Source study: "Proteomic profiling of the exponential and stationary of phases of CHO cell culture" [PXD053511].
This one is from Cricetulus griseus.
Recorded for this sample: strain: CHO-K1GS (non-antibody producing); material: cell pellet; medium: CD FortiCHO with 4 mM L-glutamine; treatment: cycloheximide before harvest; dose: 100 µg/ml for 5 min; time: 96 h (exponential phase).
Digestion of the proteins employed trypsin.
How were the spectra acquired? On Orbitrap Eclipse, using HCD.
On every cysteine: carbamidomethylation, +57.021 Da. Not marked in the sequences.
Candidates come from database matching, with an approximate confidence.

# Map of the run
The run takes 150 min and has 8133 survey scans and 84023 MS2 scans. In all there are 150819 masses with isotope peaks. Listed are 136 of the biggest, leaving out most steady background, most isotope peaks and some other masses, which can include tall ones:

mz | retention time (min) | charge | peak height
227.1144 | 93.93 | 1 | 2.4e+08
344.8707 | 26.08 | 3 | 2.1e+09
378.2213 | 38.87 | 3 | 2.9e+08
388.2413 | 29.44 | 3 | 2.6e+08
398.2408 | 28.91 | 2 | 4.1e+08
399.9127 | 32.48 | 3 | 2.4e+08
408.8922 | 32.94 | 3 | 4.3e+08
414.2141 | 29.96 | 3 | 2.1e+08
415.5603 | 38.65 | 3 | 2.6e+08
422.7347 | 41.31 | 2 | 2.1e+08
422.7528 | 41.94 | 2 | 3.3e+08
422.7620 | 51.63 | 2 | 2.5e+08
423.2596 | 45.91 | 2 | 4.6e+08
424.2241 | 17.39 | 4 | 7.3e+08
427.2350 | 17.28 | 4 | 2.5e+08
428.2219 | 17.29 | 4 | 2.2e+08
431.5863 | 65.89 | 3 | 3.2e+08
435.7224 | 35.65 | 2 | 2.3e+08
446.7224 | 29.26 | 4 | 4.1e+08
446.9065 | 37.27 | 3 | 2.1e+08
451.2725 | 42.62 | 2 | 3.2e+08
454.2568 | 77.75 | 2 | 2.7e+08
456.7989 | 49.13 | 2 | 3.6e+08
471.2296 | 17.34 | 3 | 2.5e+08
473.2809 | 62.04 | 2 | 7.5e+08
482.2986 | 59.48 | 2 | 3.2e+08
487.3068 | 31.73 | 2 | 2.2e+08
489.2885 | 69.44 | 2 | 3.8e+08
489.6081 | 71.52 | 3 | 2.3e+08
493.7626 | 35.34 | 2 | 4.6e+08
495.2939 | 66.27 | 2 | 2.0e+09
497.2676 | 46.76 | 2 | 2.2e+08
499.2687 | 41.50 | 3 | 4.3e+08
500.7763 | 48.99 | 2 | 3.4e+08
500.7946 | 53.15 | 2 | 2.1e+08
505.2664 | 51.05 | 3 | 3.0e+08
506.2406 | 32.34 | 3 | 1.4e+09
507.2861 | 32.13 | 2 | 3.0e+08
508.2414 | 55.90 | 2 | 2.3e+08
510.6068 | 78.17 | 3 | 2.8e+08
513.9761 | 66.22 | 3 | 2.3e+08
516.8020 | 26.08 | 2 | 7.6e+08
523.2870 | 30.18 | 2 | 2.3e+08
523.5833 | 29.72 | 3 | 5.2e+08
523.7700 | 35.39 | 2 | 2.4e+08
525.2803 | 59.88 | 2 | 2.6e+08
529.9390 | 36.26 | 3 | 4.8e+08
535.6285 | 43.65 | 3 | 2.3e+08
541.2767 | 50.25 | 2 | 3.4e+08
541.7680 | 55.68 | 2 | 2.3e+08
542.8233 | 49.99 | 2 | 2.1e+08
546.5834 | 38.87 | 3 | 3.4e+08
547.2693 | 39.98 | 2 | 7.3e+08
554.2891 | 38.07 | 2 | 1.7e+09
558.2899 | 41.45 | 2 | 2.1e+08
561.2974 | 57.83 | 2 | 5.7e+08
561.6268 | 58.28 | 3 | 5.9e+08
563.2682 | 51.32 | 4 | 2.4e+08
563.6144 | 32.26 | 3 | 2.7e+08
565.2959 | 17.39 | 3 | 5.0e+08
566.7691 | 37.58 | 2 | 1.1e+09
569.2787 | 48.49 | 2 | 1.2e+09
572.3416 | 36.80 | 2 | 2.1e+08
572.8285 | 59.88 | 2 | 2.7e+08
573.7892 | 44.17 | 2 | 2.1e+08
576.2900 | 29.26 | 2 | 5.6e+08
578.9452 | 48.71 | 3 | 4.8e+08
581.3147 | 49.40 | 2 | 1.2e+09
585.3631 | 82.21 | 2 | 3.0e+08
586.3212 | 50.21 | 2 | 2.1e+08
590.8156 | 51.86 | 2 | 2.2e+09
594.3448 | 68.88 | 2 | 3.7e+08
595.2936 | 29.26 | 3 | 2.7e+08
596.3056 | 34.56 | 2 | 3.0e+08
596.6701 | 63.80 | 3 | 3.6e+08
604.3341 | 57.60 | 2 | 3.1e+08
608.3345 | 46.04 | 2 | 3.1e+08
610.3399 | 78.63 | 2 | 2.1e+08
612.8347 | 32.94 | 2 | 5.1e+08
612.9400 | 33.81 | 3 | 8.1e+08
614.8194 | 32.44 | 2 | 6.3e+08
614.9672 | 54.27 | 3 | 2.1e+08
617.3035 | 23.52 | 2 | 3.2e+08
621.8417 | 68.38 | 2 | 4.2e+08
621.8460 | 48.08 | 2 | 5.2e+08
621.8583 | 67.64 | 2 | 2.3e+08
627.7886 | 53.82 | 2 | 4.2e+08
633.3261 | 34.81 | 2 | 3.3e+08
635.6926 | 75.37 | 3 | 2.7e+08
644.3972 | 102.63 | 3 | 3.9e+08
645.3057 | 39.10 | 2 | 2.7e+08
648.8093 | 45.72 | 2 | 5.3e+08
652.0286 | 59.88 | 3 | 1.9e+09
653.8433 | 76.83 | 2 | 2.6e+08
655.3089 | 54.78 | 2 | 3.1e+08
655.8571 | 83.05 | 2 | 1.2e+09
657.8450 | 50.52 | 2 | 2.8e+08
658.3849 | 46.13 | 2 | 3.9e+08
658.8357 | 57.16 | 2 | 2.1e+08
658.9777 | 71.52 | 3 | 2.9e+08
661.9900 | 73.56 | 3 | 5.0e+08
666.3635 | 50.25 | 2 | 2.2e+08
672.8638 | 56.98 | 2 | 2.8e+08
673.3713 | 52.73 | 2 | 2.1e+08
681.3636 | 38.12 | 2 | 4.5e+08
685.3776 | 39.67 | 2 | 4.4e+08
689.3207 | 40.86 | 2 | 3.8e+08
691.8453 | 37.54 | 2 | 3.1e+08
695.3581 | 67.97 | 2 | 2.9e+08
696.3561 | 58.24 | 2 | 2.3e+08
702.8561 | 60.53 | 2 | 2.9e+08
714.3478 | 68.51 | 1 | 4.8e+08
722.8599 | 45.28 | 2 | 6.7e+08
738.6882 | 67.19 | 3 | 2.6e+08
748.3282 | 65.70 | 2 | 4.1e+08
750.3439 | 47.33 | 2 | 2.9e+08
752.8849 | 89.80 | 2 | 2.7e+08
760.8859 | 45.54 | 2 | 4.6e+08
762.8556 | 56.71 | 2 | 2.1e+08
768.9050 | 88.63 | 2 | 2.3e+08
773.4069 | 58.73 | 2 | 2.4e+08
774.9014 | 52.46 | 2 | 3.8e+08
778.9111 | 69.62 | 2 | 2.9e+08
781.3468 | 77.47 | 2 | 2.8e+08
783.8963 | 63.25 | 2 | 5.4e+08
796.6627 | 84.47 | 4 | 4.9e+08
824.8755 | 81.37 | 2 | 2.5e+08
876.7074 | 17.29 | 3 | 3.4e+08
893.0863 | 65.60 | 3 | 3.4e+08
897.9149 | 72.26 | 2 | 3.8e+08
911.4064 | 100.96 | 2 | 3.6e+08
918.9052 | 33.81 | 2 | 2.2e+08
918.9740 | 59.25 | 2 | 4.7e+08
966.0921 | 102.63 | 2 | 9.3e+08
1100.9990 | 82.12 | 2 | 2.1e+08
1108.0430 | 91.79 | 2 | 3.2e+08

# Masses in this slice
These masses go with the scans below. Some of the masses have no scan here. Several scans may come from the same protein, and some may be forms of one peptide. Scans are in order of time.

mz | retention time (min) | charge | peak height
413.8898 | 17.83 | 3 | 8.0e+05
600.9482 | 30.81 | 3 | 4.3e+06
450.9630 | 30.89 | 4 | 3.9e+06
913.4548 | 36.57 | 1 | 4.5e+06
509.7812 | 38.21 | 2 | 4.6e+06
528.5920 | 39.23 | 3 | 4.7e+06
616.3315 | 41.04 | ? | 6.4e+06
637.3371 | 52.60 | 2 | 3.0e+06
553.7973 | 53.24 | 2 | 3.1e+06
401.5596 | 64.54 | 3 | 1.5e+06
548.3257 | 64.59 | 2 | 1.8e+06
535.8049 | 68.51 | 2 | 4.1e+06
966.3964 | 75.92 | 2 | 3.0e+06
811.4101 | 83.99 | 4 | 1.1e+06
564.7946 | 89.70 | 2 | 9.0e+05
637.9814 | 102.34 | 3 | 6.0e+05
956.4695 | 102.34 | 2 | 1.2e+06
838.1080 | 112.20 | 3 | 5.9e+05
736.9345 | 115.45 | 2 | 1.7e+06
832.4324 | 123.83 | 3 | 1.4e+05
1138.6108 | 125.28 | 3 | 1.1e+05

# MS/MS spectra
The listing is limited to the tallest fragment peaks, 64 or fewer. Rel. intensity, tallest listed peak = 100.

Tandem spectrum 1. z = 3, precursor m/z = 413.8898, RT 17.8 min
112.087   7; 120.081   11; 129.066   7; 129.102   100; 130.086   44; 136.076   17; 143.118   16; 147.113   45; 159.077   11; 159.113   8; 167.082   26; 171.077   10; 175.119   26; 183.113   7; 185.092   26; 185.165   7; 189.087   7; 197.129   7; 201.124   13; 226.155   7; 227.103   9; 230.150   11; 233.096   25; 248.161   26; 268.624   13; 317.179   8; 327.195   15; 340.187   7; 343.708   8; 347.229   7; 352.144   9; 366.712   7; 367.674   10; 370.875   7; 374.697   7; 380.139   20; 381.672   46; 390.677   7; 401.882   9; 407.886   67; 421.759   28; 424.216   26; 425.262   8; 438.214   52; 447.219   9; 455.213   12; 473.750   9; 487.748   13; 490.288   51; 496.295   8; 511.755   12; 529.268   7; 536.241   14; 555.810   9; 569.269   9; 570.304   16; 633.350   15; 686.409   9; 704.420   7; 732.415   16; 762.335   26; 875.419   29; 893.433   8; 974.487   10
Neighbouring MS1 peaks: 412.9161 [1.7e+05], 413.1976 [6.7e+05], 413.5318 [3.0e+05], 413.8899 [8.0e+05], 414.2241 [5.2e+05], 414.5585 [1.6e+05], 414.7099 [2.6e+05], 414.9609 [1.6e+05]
Identified fragments: 112.087 -> imm R-NH3; 129.102 -> y1-H2O; 130.086 -> y1-NH3; 147.113 -> y1; 183.113 -> int. VT-H2O; 201.124 -> int. VT; 227.103 -> int. PE; 230.150 -> y2-H2O; 233.096 -> a2; 248.161 -> y2; 268.624 -> b4-H2O^2+; 327.195 -> y8^3+; 340.187 -> int. PEL; 343.708 -> y6^2+; 347.229 -> y3; 370.875 -> y9^3+; 380.139 -> b3-H2O; 381.672 -> b6-H2O^2+; 390.677 -> b6^2+; 407.886 -> precursor-H2O^3+; 421.759 -> y7^2+; 438.214 -> b7-H2O^2+; 447.219 -> b7^2+; 487.748 -> b8-H2O^2+; 490.288 -> y8^2+; 536.241 -> b4-H2O; 555.810 -> y9^2+; 686.409 -> y6; 762.335 -> b6-H2O; 875.419 -> b7-H2O; 893.433 -> b7; 974.487 -> b8-H2O
Likeliest peptide: EMHRPELVTK
How sure: very strong, 99%
Alternative assignments: none
Protein: N-alpha-acetyltransferase 25, NatB auxiliary subunit (Naa25, G3H283)

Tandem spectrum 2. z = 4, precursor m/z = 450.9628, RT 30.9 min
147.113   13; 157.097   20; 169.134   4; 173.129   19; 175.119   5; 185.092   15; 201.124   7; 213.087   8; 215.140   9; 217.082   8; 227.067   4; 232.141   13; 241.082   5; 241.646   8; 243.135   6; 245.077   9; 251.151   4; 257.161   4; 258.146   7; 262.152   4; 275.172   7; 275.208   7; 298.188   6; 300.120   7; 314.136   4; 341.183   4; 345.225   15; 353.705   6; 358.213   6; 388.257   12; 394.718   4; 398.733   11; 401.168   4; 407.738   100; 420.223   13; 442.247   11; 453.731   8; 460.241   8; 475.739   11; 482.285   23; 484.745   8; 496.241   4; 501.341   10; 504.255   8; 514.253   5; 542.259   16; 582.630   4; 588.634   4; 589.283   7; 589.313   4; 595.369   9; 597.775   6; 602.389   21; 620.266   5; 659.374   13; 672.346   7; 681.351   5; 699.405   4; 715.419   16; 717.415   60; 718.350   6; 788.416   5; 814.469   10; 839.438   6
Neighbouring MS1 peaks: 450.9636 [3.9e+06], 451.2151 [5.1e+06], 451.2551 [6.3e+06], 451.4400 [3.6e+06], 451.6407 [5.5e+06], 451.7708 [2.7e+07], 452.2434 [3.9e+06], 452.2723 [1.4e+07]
Identified fragments: 157.097 -> b3-H2O^2+; 175.119 -> y1; 232.141 -> y2; 241.646 -> y4^2+; 298.188 -> y5^2+; 345.225 -> y3; 353.705 -> y6-H2O^2+; 420.223 -> y7^2+; 460.241 -> b4; 475.739 -> y8-H2O^2+; 482.285 -> y4; 484.745 -> y8^2+; 542.259 -> y9^2+; 589.283 -> b5; 595.369 -> y5; 597.775 -> y10-H2O^2+; 839.438 -> y7
Likeliest peptide: KTTEEEDEDELHIGR
How sure: very strong, 99%
Alternative assignments: none
Protein: Low-density lipoprotein receptor-related protein 8 (Lrp8, A0A9J7FEE4)
Likely also present: SPDTILQK (2+), giving 147.113 -> y1; 185.092 -> b2; 275.172 -> y2; 300.120 -> b3; 388.257 -> y3; 401.168 -> b4; 501.341 -> y4; 514.253 -> b5; 602.389 -> y5; 717.415 -> y6; 814.469 -> y7

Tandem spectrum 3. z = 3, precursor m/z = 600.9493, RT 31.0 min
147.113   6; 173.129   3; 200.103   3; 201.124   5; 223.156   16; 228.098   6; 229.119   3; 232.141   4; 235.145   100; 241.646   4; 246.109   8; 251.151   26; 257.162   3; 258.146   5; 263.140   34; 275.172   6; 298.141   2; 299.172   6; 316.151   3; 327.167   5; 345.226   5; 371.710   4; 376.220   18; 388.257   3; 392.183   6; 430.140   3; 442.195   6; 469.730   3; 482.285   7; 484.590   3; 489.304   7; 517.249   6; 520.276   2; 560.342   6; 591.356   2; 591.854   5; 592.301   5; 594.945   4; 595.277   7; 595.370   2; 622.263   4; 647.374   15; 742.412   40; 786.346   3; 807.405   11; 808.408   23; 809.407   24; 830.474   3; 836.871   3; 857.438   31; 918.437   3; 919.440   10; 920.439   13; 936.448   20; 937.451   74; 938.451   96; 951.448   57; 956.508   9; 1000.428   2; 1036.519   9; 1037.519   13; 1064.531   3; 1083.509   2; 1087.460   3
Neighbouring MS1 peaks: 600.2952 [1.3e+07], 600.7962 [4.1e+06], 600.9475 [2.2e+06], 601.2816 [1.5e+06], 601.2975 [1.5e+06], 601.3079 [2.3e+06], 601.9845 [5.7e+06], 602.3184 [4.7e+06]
Same neutral mass as scan 2, at another charge and at about the same time. Shared peaks include that scan's y2, y3, y4, y4^2+ and y5.
Identified fragments: 232.141 -> y2; 241.646 -> y4^2+; 345.226 -> y3; 482.285 -> y4; 594.945 -> precursor-H2O^3+; 595.277 -> precursor-NH3^3+; 595.370 -> y5; 786.346 -> y13^2+; 836.871 -> y14^2+; 951.448 -> y8-NH3; 1083.509 -> y9
Likeliest peptide: KTTEEEDEDELHIGR
How sure: strong, 90%
Alternative assignments: none
Protein: Low-density lipoprotein receptor-related protein 8 (Lrp8, A0A9J7FEE4)
Likely also present: YVECSALTQK (2+), giving 147.113 -> y1; 263.140 -> b2; 275.172 -> y2; 376.220 -> y3; 392.183 -> b3; 489.304 -> y4; 560.342 -> y5; 647.374 -> y6; 807.405 -> y7; 936.448 -> y8

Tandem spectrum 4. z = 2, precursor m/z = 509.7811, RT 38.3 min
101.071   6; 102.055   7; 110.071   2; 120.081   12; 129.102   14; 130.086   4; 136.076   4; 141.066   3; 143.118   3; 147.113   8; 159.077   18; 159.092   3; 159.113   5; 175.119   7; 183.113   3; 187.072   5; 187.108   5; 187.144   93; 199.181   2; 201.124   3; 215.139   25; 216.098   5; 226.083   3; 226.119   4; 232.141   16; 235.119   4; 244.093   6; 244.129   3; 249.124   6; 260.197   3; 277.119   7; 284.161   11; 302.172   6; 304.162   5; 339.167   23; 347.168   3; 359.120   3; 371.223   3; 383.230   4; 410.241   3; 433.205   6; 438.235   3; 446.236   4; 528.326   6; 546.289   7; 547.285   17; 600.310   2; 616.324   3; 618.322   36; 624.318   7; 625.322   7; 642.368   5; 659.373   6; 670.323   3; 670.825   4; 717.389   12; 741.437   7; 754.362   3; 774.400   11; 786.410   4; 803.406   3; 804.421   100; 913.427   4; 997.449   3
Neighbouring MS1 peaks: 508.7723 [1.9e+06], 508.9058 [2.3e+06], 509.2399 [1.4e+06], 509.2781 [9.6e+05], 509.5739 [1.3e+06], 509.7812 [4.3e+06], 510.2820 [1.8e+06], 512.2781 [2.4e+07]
Identified fragments: 159.113 -> int. SV-CO; 175.119 -> y1; 183.113 -> int. IS-H2O; 187.108 -> int. SV; 187.144 -> a2; 201.124 -> int. IS; 215.139 -> b2; 232.141 -> y2; 284.161 -> b3-H2O; 302.172 -> b3; 347.168 -> y3; 383.230 -> b4-H2O; 446.236 -> y4; 547.285 -> y5; 600.310 -> y6-H2O; 618.322 -> y6; 717.389 -> y7; 786.410 -> y8-H2O; 804.421 -> y8
Likeliest peptide: TISVATVDGR
How sure: very strong, 99%
Alternative assignments: none
Protein: Low-density lipoprotein receptor-related protein 8 (Lrp8, A0A9J7FEE4)

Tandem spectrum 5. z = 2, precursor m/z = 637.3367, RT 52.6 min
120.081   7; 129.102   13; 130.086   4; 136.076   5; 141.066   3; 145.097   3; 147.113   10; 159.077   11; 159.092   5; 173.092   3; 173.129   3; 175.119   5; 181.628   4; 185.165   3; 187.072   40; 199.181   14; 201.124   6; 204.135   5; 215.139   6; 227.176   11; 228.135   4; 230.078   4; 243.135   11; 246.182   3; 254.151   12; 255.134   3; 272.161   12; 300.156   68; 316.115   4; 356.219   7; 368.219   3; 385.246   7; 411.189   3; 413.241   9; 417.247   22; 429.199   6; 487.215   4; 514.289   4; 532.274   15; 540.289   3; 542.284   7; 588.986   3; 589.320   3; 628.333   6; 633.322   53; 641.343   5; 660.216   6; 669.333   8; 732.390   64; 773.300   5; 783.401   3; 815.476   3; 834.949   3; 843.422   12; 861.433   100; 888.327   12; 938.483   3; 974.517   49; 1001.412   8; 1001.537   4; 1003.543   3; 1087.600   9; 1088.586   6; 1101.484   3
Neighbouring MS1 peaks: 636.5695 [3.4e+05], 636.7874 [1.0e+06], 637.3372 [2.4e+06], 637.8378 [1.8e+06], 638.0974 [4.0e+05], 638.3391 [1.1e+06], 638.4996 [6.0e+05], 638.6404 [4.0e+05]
Identified fragments: 129.102 -> y1-H2O; 130.086 -> y1-NH3; 147.113 -> y1; 159.077 -> a2; 173.129 -> int. VT-CO; 187.072 -> b2; 199.181 -> int. LL-CO; 201.124 -> int. VT; 215.139 -> int. EL-CO; 227.176 -> int. LL; 243.135 -> int. EL; 246.182 -> y2; 272.161 -> a3; 300.156 -> b3; 356.219 -> int. ELL; 385.246 -> a4; 413.241 -> b4; 417.247 -> y4; 514.289 -> a5; 532.274 -> y5; 542.284 -> b5; 628.333 -> precursor-H2O^2+; 633.322 -> y6; 732.390 -> y7; 843.422 -> y8-H2O; 861.433 -> y8; 974.517 -> y9; 1087.600 -> y10
Likeliest peptide: GELLEVTDGNVK
How sure: very strong, 99%
Alternative assignments: none
Protein: N-alpha-acetyltransferase 25, NatB auxiliary subunit (Naa25, G3H283)

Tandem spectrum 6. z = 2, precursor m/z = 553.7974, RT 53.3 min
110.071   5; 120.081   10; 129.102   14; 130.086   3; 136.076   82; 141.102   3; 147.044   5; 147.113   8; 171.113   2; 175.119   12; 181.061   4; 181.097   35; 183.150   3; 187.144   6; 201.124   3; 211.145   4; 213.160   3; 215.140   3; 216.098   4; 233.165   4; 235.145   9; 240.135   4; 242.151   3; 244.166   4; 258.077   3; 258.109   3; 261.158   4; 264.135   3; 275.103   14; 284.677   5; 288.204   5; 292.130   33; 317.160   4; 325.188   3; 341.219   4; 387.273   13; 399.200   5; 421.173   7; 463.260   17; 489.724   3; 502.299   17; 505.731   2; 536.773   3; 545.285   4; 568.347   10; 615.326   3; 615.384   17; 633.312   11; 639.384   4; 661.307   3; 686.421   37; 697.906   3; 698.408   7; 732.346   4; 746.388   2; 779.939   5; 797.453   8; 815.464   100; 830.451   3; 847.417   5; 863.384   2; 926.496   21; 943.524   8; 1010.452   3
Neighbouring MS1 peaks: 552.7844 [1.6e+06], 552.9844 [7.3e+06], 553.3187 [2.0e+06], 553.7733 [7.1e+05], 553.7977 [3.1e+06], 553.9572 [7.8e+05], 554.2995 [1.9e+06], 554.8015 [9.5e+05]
Identified fragments: 136.076 -> imm Y; 175.119 -> y1; 213.160 -> int. VI; 258.109 -> int. QE; 264.135 -> a2; 275.103 -> b2-NH3; 288.204 -> y2; 292.130 -> b2; 387.273 -> y3; 421.173 -> b3; 463.260 -> y8-H2O^2+; 502.299 -> y4; 545.285 -> precursor-NH3^2+; 615.384 -> y5; 686.421 -> y6; 797.453 -> y7-H2O; 815.464 -> y7; 926.496 -> y8-NH3; 943.524 -> y8
Likeliest peptide: YQEALDVIR
How sure: very strong, 99%
Alternative assignments: none
Protein: N-alpha-acetyltransferase 25, NatB auxiliary subunit (Naa25, G3H283)

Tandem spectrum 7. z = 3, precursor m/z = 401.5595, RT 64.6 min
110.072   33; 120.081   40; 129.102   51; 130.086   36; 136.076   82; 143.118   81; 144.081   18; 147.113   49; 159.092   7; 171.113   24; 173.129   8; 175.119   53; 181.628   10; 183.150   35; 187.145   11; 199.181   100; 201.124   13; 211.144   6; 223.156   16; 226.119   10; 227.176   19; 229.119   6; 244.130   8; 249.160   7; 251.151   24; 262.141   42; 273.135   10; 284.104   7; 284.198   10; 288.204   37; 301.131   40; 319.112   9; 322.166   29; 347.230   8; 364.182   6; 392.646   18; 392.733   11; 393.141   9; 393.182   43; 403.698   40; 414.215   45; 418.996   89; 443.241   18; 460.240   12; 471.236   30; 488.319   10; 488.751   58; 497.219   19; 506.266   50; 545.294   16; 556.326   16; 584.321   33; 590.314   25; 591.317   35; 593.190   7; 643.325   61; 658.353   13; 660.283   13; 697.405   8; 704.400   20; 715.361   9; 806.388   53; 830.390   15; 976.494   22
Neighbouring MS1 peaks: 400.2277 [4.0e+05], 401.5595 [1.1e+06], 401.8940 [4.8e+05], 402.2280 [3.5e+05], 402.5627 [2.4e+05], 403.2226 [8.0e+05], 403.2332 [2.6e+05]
Identified fragments: 110.072 -> imm H; 129.102 -> y1-H2O; 130.086 -> y1-NH3; 136.076 -> imm Y; 143.118 -> int. LG-CO; 147.113 -> y1; 171.113 -> int. LG; 199.181 -> a2; 223.156 -> int. HI-CO; 227.176 -> b2; 244.130 -> y2-H2O; 251.151 -> int. HI; 262.141 -> y2; 273.135 -> int. YH-CO; 284.198 -> b3; 301.131 -> int. YH; 322.166 -> y5^2+; 393.182 -> y3; 403.698 -> y6^2+; 414.215 -> int. LYH; 460.240 -> y7^2+; 471.236 -> int. GLYH; 488.751 -> y8^2+; 497.219 -> int. HIMD; 506.266 -> y4; 545.294 -> y9^2+; 643.325 -> y5; 697.405 -> b6; 806.388 -> y6; 976.494 -> y8
Likeliest peptide: LLGLYHIMDK
How sure: very strong, 99%
Alternative assignments: none
Protein: N-alpha-acetyltransferase 25, NatB auxiliary subunit (Naa25, G3H283)

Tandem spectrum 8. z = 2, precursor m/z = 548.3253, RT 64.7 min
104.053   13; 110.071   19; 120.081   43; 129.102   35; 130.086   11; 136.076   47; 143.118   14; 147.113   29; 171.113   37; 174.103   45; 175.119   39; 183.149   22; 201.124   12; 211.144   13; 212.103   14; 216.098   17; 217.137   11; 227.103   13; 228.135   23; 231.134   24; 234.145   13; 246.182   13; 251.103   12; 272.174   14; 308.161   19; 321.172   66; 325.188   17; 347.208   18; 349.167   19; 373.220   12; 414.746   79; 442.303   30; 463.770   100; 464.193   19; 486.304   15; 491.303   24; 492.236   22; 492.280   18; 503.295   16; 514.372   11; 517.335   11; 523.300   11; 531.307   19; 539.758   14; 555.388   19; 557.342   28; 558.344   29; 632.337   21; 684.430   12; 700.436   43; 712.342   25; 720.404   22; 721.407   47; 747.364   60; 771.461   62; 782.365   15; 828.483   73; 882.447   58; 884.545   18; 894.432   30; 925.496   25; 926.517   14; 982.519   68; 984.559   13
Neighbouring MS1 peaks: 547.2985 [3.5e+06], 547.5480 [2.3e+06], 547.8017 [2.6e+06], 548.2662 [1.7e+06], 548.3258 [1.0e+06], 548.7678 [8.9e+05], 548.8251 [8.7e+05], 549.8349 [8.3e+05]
Identified fragments: 129.102 -> y1-H2O; 130.086 -> y1-NH3; 147.113 -> y1; 212.103 -> b2; 246.182 -> y2; 308.161 -> b3-NH3; 325.188 -> b3; 442.303 -> y4; 491.303 -> y9^2+; 555.388 -> y5; 684.430 -> y6; 771.461 -> y7; 884.545 -> y8
Likeliest peptide: NPLSELPVVK
How sure: very strong, 99%
Alternative assignments: none
Protein: Low-density lipoprotein receptor-related protein 8 (Lrp8, A0A9J7FEE4)

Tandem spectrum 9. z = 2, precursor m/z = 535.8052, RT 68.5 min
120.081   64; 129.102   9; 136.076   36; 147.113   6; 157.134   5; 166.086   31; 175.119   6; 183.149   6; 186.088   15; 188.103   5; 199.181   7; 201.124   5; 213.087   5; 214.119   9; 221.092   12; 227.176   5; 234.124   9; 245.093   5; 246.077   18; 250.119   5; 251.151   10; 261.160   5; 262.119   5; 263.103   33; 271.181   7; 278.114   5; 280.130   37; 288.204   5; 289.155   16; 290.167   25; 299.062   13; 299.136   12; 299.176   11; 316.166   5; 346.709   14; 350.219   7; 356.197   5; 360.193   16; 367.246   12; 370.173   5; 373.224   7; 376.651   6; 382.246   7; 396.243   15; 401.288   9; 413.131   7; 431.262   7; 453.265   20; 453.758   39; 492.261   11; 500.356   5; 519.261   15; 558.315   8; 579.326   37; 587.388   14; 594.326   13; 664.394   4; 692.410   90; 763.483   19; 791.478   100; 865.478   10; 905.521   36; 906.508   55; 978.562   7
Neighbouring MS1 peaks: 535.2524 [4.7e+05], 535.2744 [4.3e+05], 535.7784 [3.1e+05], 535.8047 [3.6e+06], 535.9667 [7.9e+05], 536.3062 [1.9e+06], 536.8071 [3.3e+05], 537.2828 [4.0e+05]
Identified fragments: none
Likeliest peptide: unassigned

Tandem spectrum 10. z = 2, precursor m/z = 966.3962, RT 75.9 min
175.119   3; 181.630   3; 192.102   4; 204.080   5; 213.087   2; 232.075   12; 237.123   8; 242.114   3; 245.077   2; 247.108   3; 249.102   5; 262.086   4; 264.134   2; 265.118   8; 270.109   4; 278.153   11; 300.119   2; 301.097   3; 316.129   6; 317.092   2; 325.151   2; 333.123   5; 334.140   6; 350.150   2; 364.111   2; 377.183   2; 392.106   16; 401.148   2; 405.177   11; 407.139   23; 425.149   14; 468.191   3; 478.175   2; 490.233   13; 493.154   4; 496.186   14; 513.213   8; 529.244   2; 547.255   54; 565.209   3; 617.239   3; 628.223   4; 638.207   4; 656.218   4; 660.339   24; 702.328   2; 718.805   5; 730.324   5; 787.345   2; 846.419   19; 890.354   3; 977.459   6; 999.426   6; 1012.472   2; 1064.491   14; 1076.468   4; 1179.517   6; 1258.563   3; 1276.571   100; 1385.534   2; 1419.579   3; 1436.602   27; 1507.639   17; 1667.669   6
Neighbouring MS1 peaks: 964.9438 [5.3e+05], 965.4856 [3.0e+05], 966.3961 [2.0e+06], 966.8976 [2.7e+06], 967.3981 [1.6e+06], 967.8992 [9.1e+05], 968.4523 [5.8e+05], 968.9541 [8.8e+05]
Identified fragments: 204.080 -> int. CA-CO; 213.087 -> int. PD; 232.075 -> int. CA; 237.123 -> a2; 247.108 -> b2-H2O; 262.086 -> int. TC; 265.118 -> b2; 270.109 -> int. GPD; 278.153 -> y2; 300.119 -> int. PDS; 333.123 -> int. TCA; 392.106 -> int. CAC; 401.148 -> int. GPDM; 407.139 -> b3-H2O; 425.149 -> b3; 468.191 -> a4; 478.175 -> b4-H2O; 490.233 -> y4; 493.154 -> int. TCAC; 496.186 -> b4; 529.244 -> y5-H2O; 547.255 -> y5; 617.239 -> int. PDSMW; 628.223 -> a5; 638.207 -> b5-H2O; 656.218 -> b5; 660.339 -> y6; 718.805 -> y12^2+; 730.324 -> int. PDSMWL; 846.419 -> y7; 977.459 -> y8; 1064.491 -> y9; 1179.517 -> y10; 1258.563 -> y11-H2O; 1276.571 -> y11; 1385.534 -> b11; 1419.579 -> y12-NH3; 1436.602 -> y12; 1507.639 -> y13; 1667.669 -> y14
Likeliest peptide: YTCACPDSMWLGPDMK
How sure: very strong, 99%
Alternative assignments: none
Protein: Low-density lipoprotein receptor-related protein 8 (Lrp8, A0A9J7FEE4)

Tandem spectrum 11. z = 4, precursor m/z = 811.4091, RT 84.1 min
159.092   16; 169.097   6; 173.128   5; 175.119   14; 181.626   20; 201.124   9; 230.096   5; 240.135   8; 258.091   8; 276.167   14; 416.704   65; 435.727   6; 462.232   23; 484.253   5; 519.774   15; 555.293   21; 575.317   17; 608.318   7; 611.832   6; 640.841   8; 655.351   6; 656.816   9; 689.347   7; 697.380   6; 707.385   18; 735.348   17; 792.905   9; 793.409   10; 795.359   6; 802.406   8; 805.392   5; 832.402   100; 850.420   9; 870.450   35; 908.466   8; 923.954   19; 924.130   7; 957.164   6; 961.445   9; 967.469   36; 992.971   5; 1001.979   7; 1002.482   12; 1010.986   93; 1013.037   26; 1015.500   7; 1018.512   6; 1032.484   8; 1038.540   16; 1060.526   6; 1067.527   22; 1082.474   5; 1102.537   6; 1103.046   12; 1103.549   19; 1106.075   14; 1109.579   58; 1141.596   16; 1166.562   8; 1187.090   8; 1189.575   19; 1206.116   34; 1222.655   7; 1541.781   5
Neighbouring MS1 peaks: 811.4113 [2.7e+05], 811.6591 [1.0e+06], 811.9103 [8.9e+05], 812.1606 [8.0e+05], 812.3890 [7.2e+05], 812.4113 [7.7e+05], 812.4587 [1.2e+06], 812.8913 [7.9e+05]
Identified fragments: 159.092 -> imm W; 169.097 -> int. PA; 173.128 -> int. IS-CO; 175.119 -> y1; 201.124 -> int. IS; 230.096 -> int. PC-CO; 240.135 -> int. PAA; 258.091 -> int. PC; 276.167 -> y2; 416.704 -> y7^2+; 435.727 -> b8^2+; 462.232 -> y4; 484.253 -> b9^2+; 519.774 -> b10^2+; 555.293 -> b11^2+; 575.317 -> y5; 608.318 -> b6; 611.832 -> b12^2+; 655.351 -> b13^2+; 707.385 -> b7; 735.348 -> y6; 792.905 -> y13^2+; 793.409 -> y13^2+ 13C; 832.402 -> y7; 850.420 -> y14^2+; 870.450 -> b8; 923.954 -> y15^2+; 961.445 -> y8; 967.469 -> y16^2+; 1001.979 -> y17-H2O^2+; 1002.482 -> y17-H2O^2+ 13C; 1010.986 -> y17^2+; 1013.037 -> b19^2+; 1032.484 -> y9; 1038.540 -> b10; 1067.527 -> y18^2+; 1103.046 -> y19^2+; 1103.549 -> y19^2+ 13C; 1106.075 -> b20^2+; 1109.579 -> b11; 1141.596 -> b21^2+; 1187.090 -> y21^2+; 1206.116 -> b22^2+; 1222.655 -> b12
Likeliest peptide: TAQIGHVYPAAISSFDRPLWAEPCLGETR
How sure: very strong, 99%
Alternative assignments: none
Protein: Low-density lipoprotein receptor-related protein 8 (Lrp8, A0A9J7FEE4)

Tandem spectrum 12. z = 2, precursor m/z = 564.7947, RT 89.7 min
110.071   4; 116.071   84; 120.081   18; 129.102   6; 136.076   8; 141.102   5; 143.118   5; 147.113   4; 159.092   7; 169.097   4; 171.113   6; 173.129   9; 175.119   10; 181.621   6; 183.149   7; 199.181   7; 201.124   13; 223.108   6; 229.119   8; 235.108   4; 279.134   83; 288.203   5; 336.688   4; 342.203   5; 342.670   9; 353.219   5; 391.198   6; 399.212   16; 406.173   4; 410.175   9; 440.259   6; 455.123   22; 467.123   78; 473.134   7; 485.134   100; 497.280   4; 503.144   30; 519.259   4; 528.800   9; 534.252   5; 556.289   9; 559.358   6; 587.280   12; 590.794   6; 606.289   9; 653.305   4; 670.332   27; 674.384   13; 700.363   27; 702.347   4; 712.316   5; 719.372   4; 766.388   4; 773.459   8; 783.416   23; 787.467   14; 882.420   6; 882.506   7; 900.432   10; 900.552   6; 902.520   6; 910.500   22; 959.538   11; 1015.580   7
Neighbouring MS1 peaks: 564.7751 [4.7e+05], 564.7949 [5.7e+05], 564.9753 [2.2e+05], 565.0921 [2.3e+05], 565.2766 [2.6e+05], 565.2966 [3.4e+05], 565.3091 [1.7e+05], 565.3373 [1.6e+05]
Identified fragments: 116.071 -> y1; 143.118 -> a2; 171.113 -> b2; 353.219 -> b4-H2O; 556.289 -> precursor-NH3^2+; 882.420 -> b9-H2O; 900.432 -> b9
Likeliest peptide: VALSLEDDGLP
How sure: strong, 90%
Alternative assignments: none
Protein: Low-density lipoprotein receptor-related protein 8 (Lrp8, A0A9J7FEE4)

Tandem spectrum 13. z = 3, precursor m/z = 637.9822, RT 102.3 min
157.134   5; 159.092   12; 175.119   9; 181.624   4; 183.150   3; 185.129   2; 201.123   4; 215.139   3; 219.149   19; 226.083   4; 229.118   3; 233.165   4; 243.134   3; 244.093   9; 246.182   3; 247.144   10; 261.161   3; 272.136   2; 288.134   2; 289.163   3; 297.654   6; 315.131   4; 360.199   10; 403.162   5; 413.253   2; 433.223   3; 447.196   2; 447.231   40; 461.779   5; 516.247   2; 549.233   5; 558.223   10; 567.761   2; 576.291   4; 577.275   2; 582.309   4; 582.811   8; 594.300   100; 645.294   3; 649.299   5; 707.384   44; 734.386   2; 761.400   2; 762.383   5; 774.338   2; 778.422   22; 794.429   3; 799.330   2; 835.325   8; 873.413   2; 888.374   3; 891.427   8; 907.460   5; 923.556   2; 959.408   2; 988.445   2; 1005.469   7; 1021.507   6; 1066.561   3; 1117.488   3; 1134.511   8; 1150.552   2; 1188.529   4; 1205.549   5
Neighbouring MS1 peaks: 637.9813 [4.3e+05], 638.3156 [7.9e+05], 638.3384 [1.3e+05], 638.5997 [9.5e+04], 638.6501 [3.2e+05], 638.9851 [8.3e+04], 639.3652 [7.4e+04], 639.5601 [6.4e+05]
Identified fragments: 157.134 -> int. AI-CO; 159.092 -> imm W; 175.119 -> y1; 185.129 -> int. AI; 201.123 -> int. DL-CO; 215.139 -> int. LE-CO; 219.149 -> a2; 226.083 -> int. EN-H2O; 229.118 -> int. DL; 233.165 -> int. IF-CO; 243.134 -> int. LE; 244.093 -> int. EN; 247.144 -> b2; 261.161 -> int. IF; 272.136 -> y2-NH3; 288.134 -> int. WT; 289.163 -> y2; 297.654 -> y5^2+; 315.131 -> int. NEA; 360.199 -> y3; 403.162 -> int. WTD; 433.223 -> b3; 447.231 -> y4; 516.247 -> int. WTDL; 576.291 -> y5-H2O; 577.275 -> y5-NH3; 594.300 -> y5; 649.299 -> b5; 707.384 -> y6; 734.386 -> a6; 761.400 -> y7-NH3; 762.383 -> b6; 778.422 -> y7; 873.413 -> b7-H2O; 891.427 -> b7; 907.460 -> y8; 988.445 -> b8-NH3; 1005.469 -> b8; 1021.507 -> y9; 1117.488 -> b9-NH3; 1134.511 -> b9; 1150.552 -> y10; 1188.529 -> b10-NH3; 1205.549 -> b10
Likeliest peptide: VFWTDLENEAIFSANR
How sure: very strong, 99%
Alternative assignments: none
Protein: Low-density lipoprotein receptor-related protein 8 (Lrp8, A0A9J7FEE4)

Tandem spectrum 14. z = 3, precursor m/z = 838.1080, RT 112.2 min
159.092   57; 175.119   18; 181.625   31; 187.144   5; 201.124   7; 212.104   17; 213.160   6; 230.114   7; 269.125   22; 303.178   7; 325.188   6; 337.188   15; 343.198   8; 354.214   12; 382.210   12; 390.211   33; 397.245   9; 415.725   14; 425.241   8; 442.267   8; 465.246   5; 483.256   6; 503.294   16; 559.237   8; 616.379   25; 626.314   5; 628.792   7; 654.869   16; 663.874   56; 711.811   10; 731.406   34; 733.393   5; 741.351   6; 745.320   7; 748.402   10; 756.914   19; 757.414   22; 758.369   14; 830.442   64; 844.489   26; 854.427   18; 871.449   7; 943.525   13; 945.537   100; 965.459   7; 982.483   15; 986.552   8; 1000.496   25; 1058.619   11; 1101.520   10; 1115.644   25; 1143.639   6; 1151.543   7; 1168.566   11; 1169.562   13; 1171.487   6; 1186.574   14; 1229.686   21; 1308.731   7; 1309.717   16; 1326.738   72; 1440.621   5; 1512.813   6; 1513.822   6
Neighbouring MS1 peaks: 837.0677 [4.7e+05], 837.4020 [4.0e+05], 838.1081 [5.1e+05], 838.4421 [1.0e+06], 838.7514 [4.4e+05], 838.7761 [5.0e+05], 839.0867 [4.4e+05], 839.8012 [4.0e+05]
Identified fragments: 159.092 -> imm W; 175.119 -> y1; 201.124 -> int. LS; 212.104 -> b2-H2O; 213.160 -> int. LV; 230.114 -> b2; 269.125 -> int. PNG; 303.178 -> y2; 325.188 -> b3-H2O; 343.198 -> b3; 382.210 -> int. PNGI; 390.211 -> y3; 425.241 -> b4-NH3; 442.267 -> b4; 483.256 -> int. PNGIT; 503.294 -> y4; 616.379 -> y5; 626.314 -> b6-H2O; 654.869 -> y12-H2O^2+; 663.874 -> y12^2+; 731.406 -> y6; 748.402 -> y13-NH3^2+; 756.914 -> y13^2+; 757.414 -> y13^2+ 13C; 758.369 -> b7; 844.489 -> y7; 854.427 -> b8-NH3; 871.449 -> b8; 945.537 -> y8; 982.483 -> b9-H2O; 1000.496 -> b9; 1058.619 -> y9; 1115.644 -> y10; 1168.566 -> b10-H2O; 1169.562 -> b10-H2O 13C; 1186.574 -> b10; 1229.686 -> y11; 1308.731 -> y12-H2O; 1309.717 -> y12-NH3; 1326.738 -> y12; 1512.813 -> y13; 1513.822 -> y13 13C
Likeliest peptide: QTLVSDNIEWPNGITLDLLSQR
How sure: very strong, 99%
Alternative assignments: none
Protein: Low-density lipoprotein receptor-related protein 8 (Lrp8, A0A9J7FEE4)
Likely also present: ASDGETWHVMGLSSLLPSLEAWK (3+), giving 733.393 -> y6; 830.442 -> y7; 943.525 -> y8; 1143.639 -> y10; 1171.487 -> b11

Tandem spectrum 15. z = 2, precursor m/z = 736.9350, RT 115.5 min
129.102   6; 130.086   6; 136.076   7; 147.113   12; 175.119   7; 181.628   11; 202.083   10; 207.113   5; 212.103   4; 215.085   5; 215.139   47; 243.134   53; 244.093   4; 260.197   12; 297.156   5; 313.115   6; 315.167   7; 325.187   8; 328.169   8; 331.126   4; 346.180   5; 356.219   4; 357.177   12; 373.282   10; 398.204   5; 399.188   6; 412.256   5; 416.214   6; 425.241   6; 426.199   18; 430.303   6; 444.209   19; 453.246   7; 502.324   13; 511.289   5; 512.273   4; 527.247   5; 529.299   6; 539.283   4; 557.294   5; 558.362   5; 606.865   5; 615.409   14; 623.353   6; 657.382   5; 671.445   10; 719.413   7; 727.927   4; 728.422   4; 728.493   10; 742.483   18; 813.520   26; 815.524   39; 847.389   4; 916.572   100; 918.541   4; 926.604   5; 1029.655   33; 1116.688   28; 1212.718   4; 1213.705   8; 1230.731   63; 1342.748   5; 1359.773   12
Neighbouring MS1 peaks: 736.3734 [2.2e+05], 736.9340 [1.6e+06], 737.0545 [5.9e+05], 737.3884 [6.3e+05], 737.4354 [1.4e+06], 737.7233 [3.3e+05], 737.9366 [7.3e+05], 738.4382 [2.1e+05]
Identified fragments: 129.102 -> y1-H2O; 130.086 -> y1-NH3; 147.113 -> y1; 202.083 -> int. NS; 215.139 -> a2; 243.134 -> b2; 244.093 -> int. EN; 260.197 -> y2; 297.156 -> int. NSL-H2O; 313.115 -> int. ENS-H2O; 315.167 -> int. NSL; 331.126 -> int. ENS; 356.219 -> int. LLE; 357.177 -> b3; 373.282 -> y3; 416.214 -> a4; 426.199 -> b4-H2O; 444.209 -> b4; 502.324 -> y4; 529.299 -> a5; 539.283 -> b5-H2O; 557.294 -> b5; 606.865 -> y11-H2O^2+; 615.409 -> y5; 727.927 -> precursor-H2O^2+; 728.422 -> precursor-NH3^2+; 728.493 -> y6; 815.524 -> y7; 916.572 -> y8; 1029.655 -> y9; 1116.688 -> y10; 1212.718 -> y11-H2O; 1213.705 -> y11-NH3; 1230.731 -> y11; 1342.748 -> y12-NH3; 1359.773 -> y12
Likeliest peptide: IENSLTSLLELLK
How sure: very strong, 99%
Alternative assignments: none
Protein: N-alpha-acetyltransferase 25, NatB auxiliary subunit (Naa25, G3H283)
Likely also present: MTLVASEDYGDTLAAIQGLLK (3+), giving 346.180 -> b3; 430.303 -> y4; 558.362 -> y5; 671.445 -> y6; 742.483 -> y7; 813.520 -> y8; 847.389 -> b8; 926.604 -> y9

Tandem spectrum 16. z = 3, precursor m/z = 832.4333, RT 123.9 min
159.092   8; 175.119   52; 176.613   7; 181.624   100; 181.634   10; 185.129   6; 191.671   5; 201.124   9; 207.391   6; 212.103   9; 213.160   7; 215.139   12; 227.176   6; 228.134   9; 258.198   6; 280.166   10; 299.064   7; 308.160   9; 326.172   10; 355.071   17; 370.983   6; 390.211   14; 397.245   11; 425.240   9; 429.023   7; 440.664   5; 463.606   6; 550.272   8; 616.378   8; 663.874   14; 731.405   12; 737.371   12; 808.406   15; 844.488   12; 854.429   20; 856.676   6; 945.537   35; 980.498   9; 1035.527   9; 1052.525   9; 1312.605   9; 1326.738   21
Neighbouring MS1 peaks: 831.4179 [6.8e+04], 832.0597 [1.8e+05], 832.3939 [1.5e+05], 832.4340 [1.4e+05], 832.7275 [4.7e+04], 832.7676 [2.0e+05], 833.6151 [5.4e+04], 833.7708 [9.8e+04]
Compared with scan 14, the neutral mass is about 17.02 Da lighter. Shared peaks include that scan's y1, y3, y5, y6, y7, y8, y12 and y12^2+. Moved by the same mass: that scan's b3 to 326.172, b4 to 425.240, b8 to 854.429.
Identified fragments: 159.092 -> imm W; 175.119 -> y1; 201.124 -> int. LS; 212.103 -> int. PN; 213.160 -> int. LV; 215.139 -> int. TL; 227.176 -> int. LL; 228.134 -> int. NI; 308.160 -> b3-H2O; 326.172 -> b3; 390.211 -> y3; 397.245 -> a4; 425.240 -> b4; 616.378 -> y5; 663.874 -> y12^2+; 731.405 -> y6; 844.488 -> y7; 854.429 -> b8; 945.537 -> y8; 1326.738 -> y12
Likeliest peptide: (pyro)-QTLVSDNIEWPNGITLDLLSQR
How sure: strong, 90%
Alternative assignments: none
Protein: Low-density lipoprotein receptor-related protein 8 (Lrp8, A0A9J7FEE4)

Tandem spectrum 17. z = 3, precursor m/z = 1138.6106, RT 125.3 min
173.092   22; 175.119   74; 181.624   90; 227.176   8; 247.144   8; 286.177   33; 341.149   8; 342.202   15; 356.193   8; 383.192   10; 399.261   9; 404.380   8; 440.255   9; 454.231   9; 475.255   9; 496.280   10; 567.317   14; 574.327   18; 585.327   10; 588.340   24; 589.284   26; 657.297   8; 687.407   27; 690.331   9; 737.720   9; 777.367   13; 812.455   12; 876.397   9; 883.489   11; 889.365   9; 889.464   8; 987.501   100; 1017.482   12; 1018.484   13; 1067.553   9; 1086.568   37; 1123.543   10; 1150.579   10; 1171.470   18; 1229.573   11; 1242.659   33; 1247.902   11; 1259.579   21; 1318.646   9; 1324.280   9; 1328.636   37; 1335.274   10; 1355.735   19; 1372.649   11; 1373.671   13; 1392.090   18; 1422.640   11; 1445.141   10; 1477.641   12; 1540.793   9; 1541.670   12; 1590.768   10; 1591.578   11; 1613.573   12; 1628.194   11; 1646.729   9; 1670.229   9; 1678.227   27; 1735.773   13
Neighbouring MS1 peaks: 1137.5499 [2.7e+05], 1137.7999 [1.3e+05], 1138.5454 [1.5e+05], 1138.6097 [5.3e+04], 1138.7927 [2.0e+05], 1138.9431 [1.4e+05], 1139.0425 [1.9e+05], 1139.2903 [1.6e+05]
Identified fragments: 247.144 -> b2; 342.202 -> int. DLL; 356.193 -> int. INQ; 475.255 -> int. FVDL; 496.280 -> int. PLSTP; 574.327 -> b5; 589.284 -> y5; 687.407 -> b6; 690.331 -> y6; 777.367 -> y7; 987.501 -> y9; 1086.568 -> y10; 1242.659 -> y12; 1355.735 -> y13
Likeliest peptide: VFVDLLPAAQCTQFINQLLGVVPLSTPTEDK
How sure: strong, 90%
Alternative assignments: none
Protein: N-alpha-acetyltransferase 25, NatB auxiliary subunit (Naa25, G3H283)

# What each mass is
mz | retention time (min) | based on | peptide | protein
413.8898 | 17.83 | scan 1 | EMHRPELVTK | Naa25
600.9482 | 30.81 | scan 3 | KTTEEEDEDELHIGR | Lrp8
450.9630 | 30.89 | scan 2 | KTTEEEDEDELHIGR | Lrp8
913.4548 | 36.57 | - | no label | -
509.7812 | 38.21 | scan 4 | TISVATVDGR | Lrp8
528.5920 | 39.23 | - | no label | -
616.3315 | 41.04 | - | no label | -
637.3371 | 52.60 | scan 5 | GELLEVTDGNVK | Naa25
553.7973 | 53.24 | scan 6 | YQEALDVIR | Naa25
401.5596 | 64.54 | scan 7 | LLGLYHIMDK | Naa25
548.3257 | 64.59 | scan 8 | NPLSELPVVK | Lrp8
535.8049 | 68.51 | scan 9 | no label | -
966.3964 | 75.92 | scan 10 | YTCACPDSMWLGPDMK | Lrp8
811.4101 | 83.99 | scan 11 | TAQIGHVYPAAISSFDRPLWAEPCLGETR | Lrp8
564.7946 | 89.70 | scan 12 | VALSLEDDGLP | Lrp8
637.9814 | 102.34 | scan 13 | VFWTDLENEAIFSANR | Lrp8
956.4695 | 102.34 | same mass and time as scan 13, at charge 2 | VFWTDLENEAIFSANR | Lrp8
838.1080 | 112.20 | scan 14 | QTLVSDNIEWPNGITLDLLSQR | Lrp8
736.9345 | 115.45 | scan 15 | IENSLTSLLELLK | Naa25
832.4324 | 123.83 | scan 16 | (pyro)-QTLVSDNIEWPNGITLDLLSQR | Lrp8
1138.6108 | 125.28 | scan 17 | VFVDLLPAAQCTQFINQLLGVVPLSTPTEDK | Naa25

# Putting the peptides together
- Scans 1, 5, 6, 7, 15 and 17: 6 peptides of N-alpha-acetyltransferase 25, NatB auxiliary subunit (Naa25, G3H283). These scans cover residues 91-100, 209-217, 371-401, 423-432, 801-813 and 821-832 of its 972 residues.
- Scans 2, 3, 4, 8, 10, 11, 12, 13, 14 and 16: 8 peptides of Low-density lipoprotein receptor-related protein 8 (Lrp8, A0A9J7FEE4). These scans cover residues 570-579, 626-647, 691-706, 767-782, 918-961, 990-999 and 1003-1013 of its 1013 residues.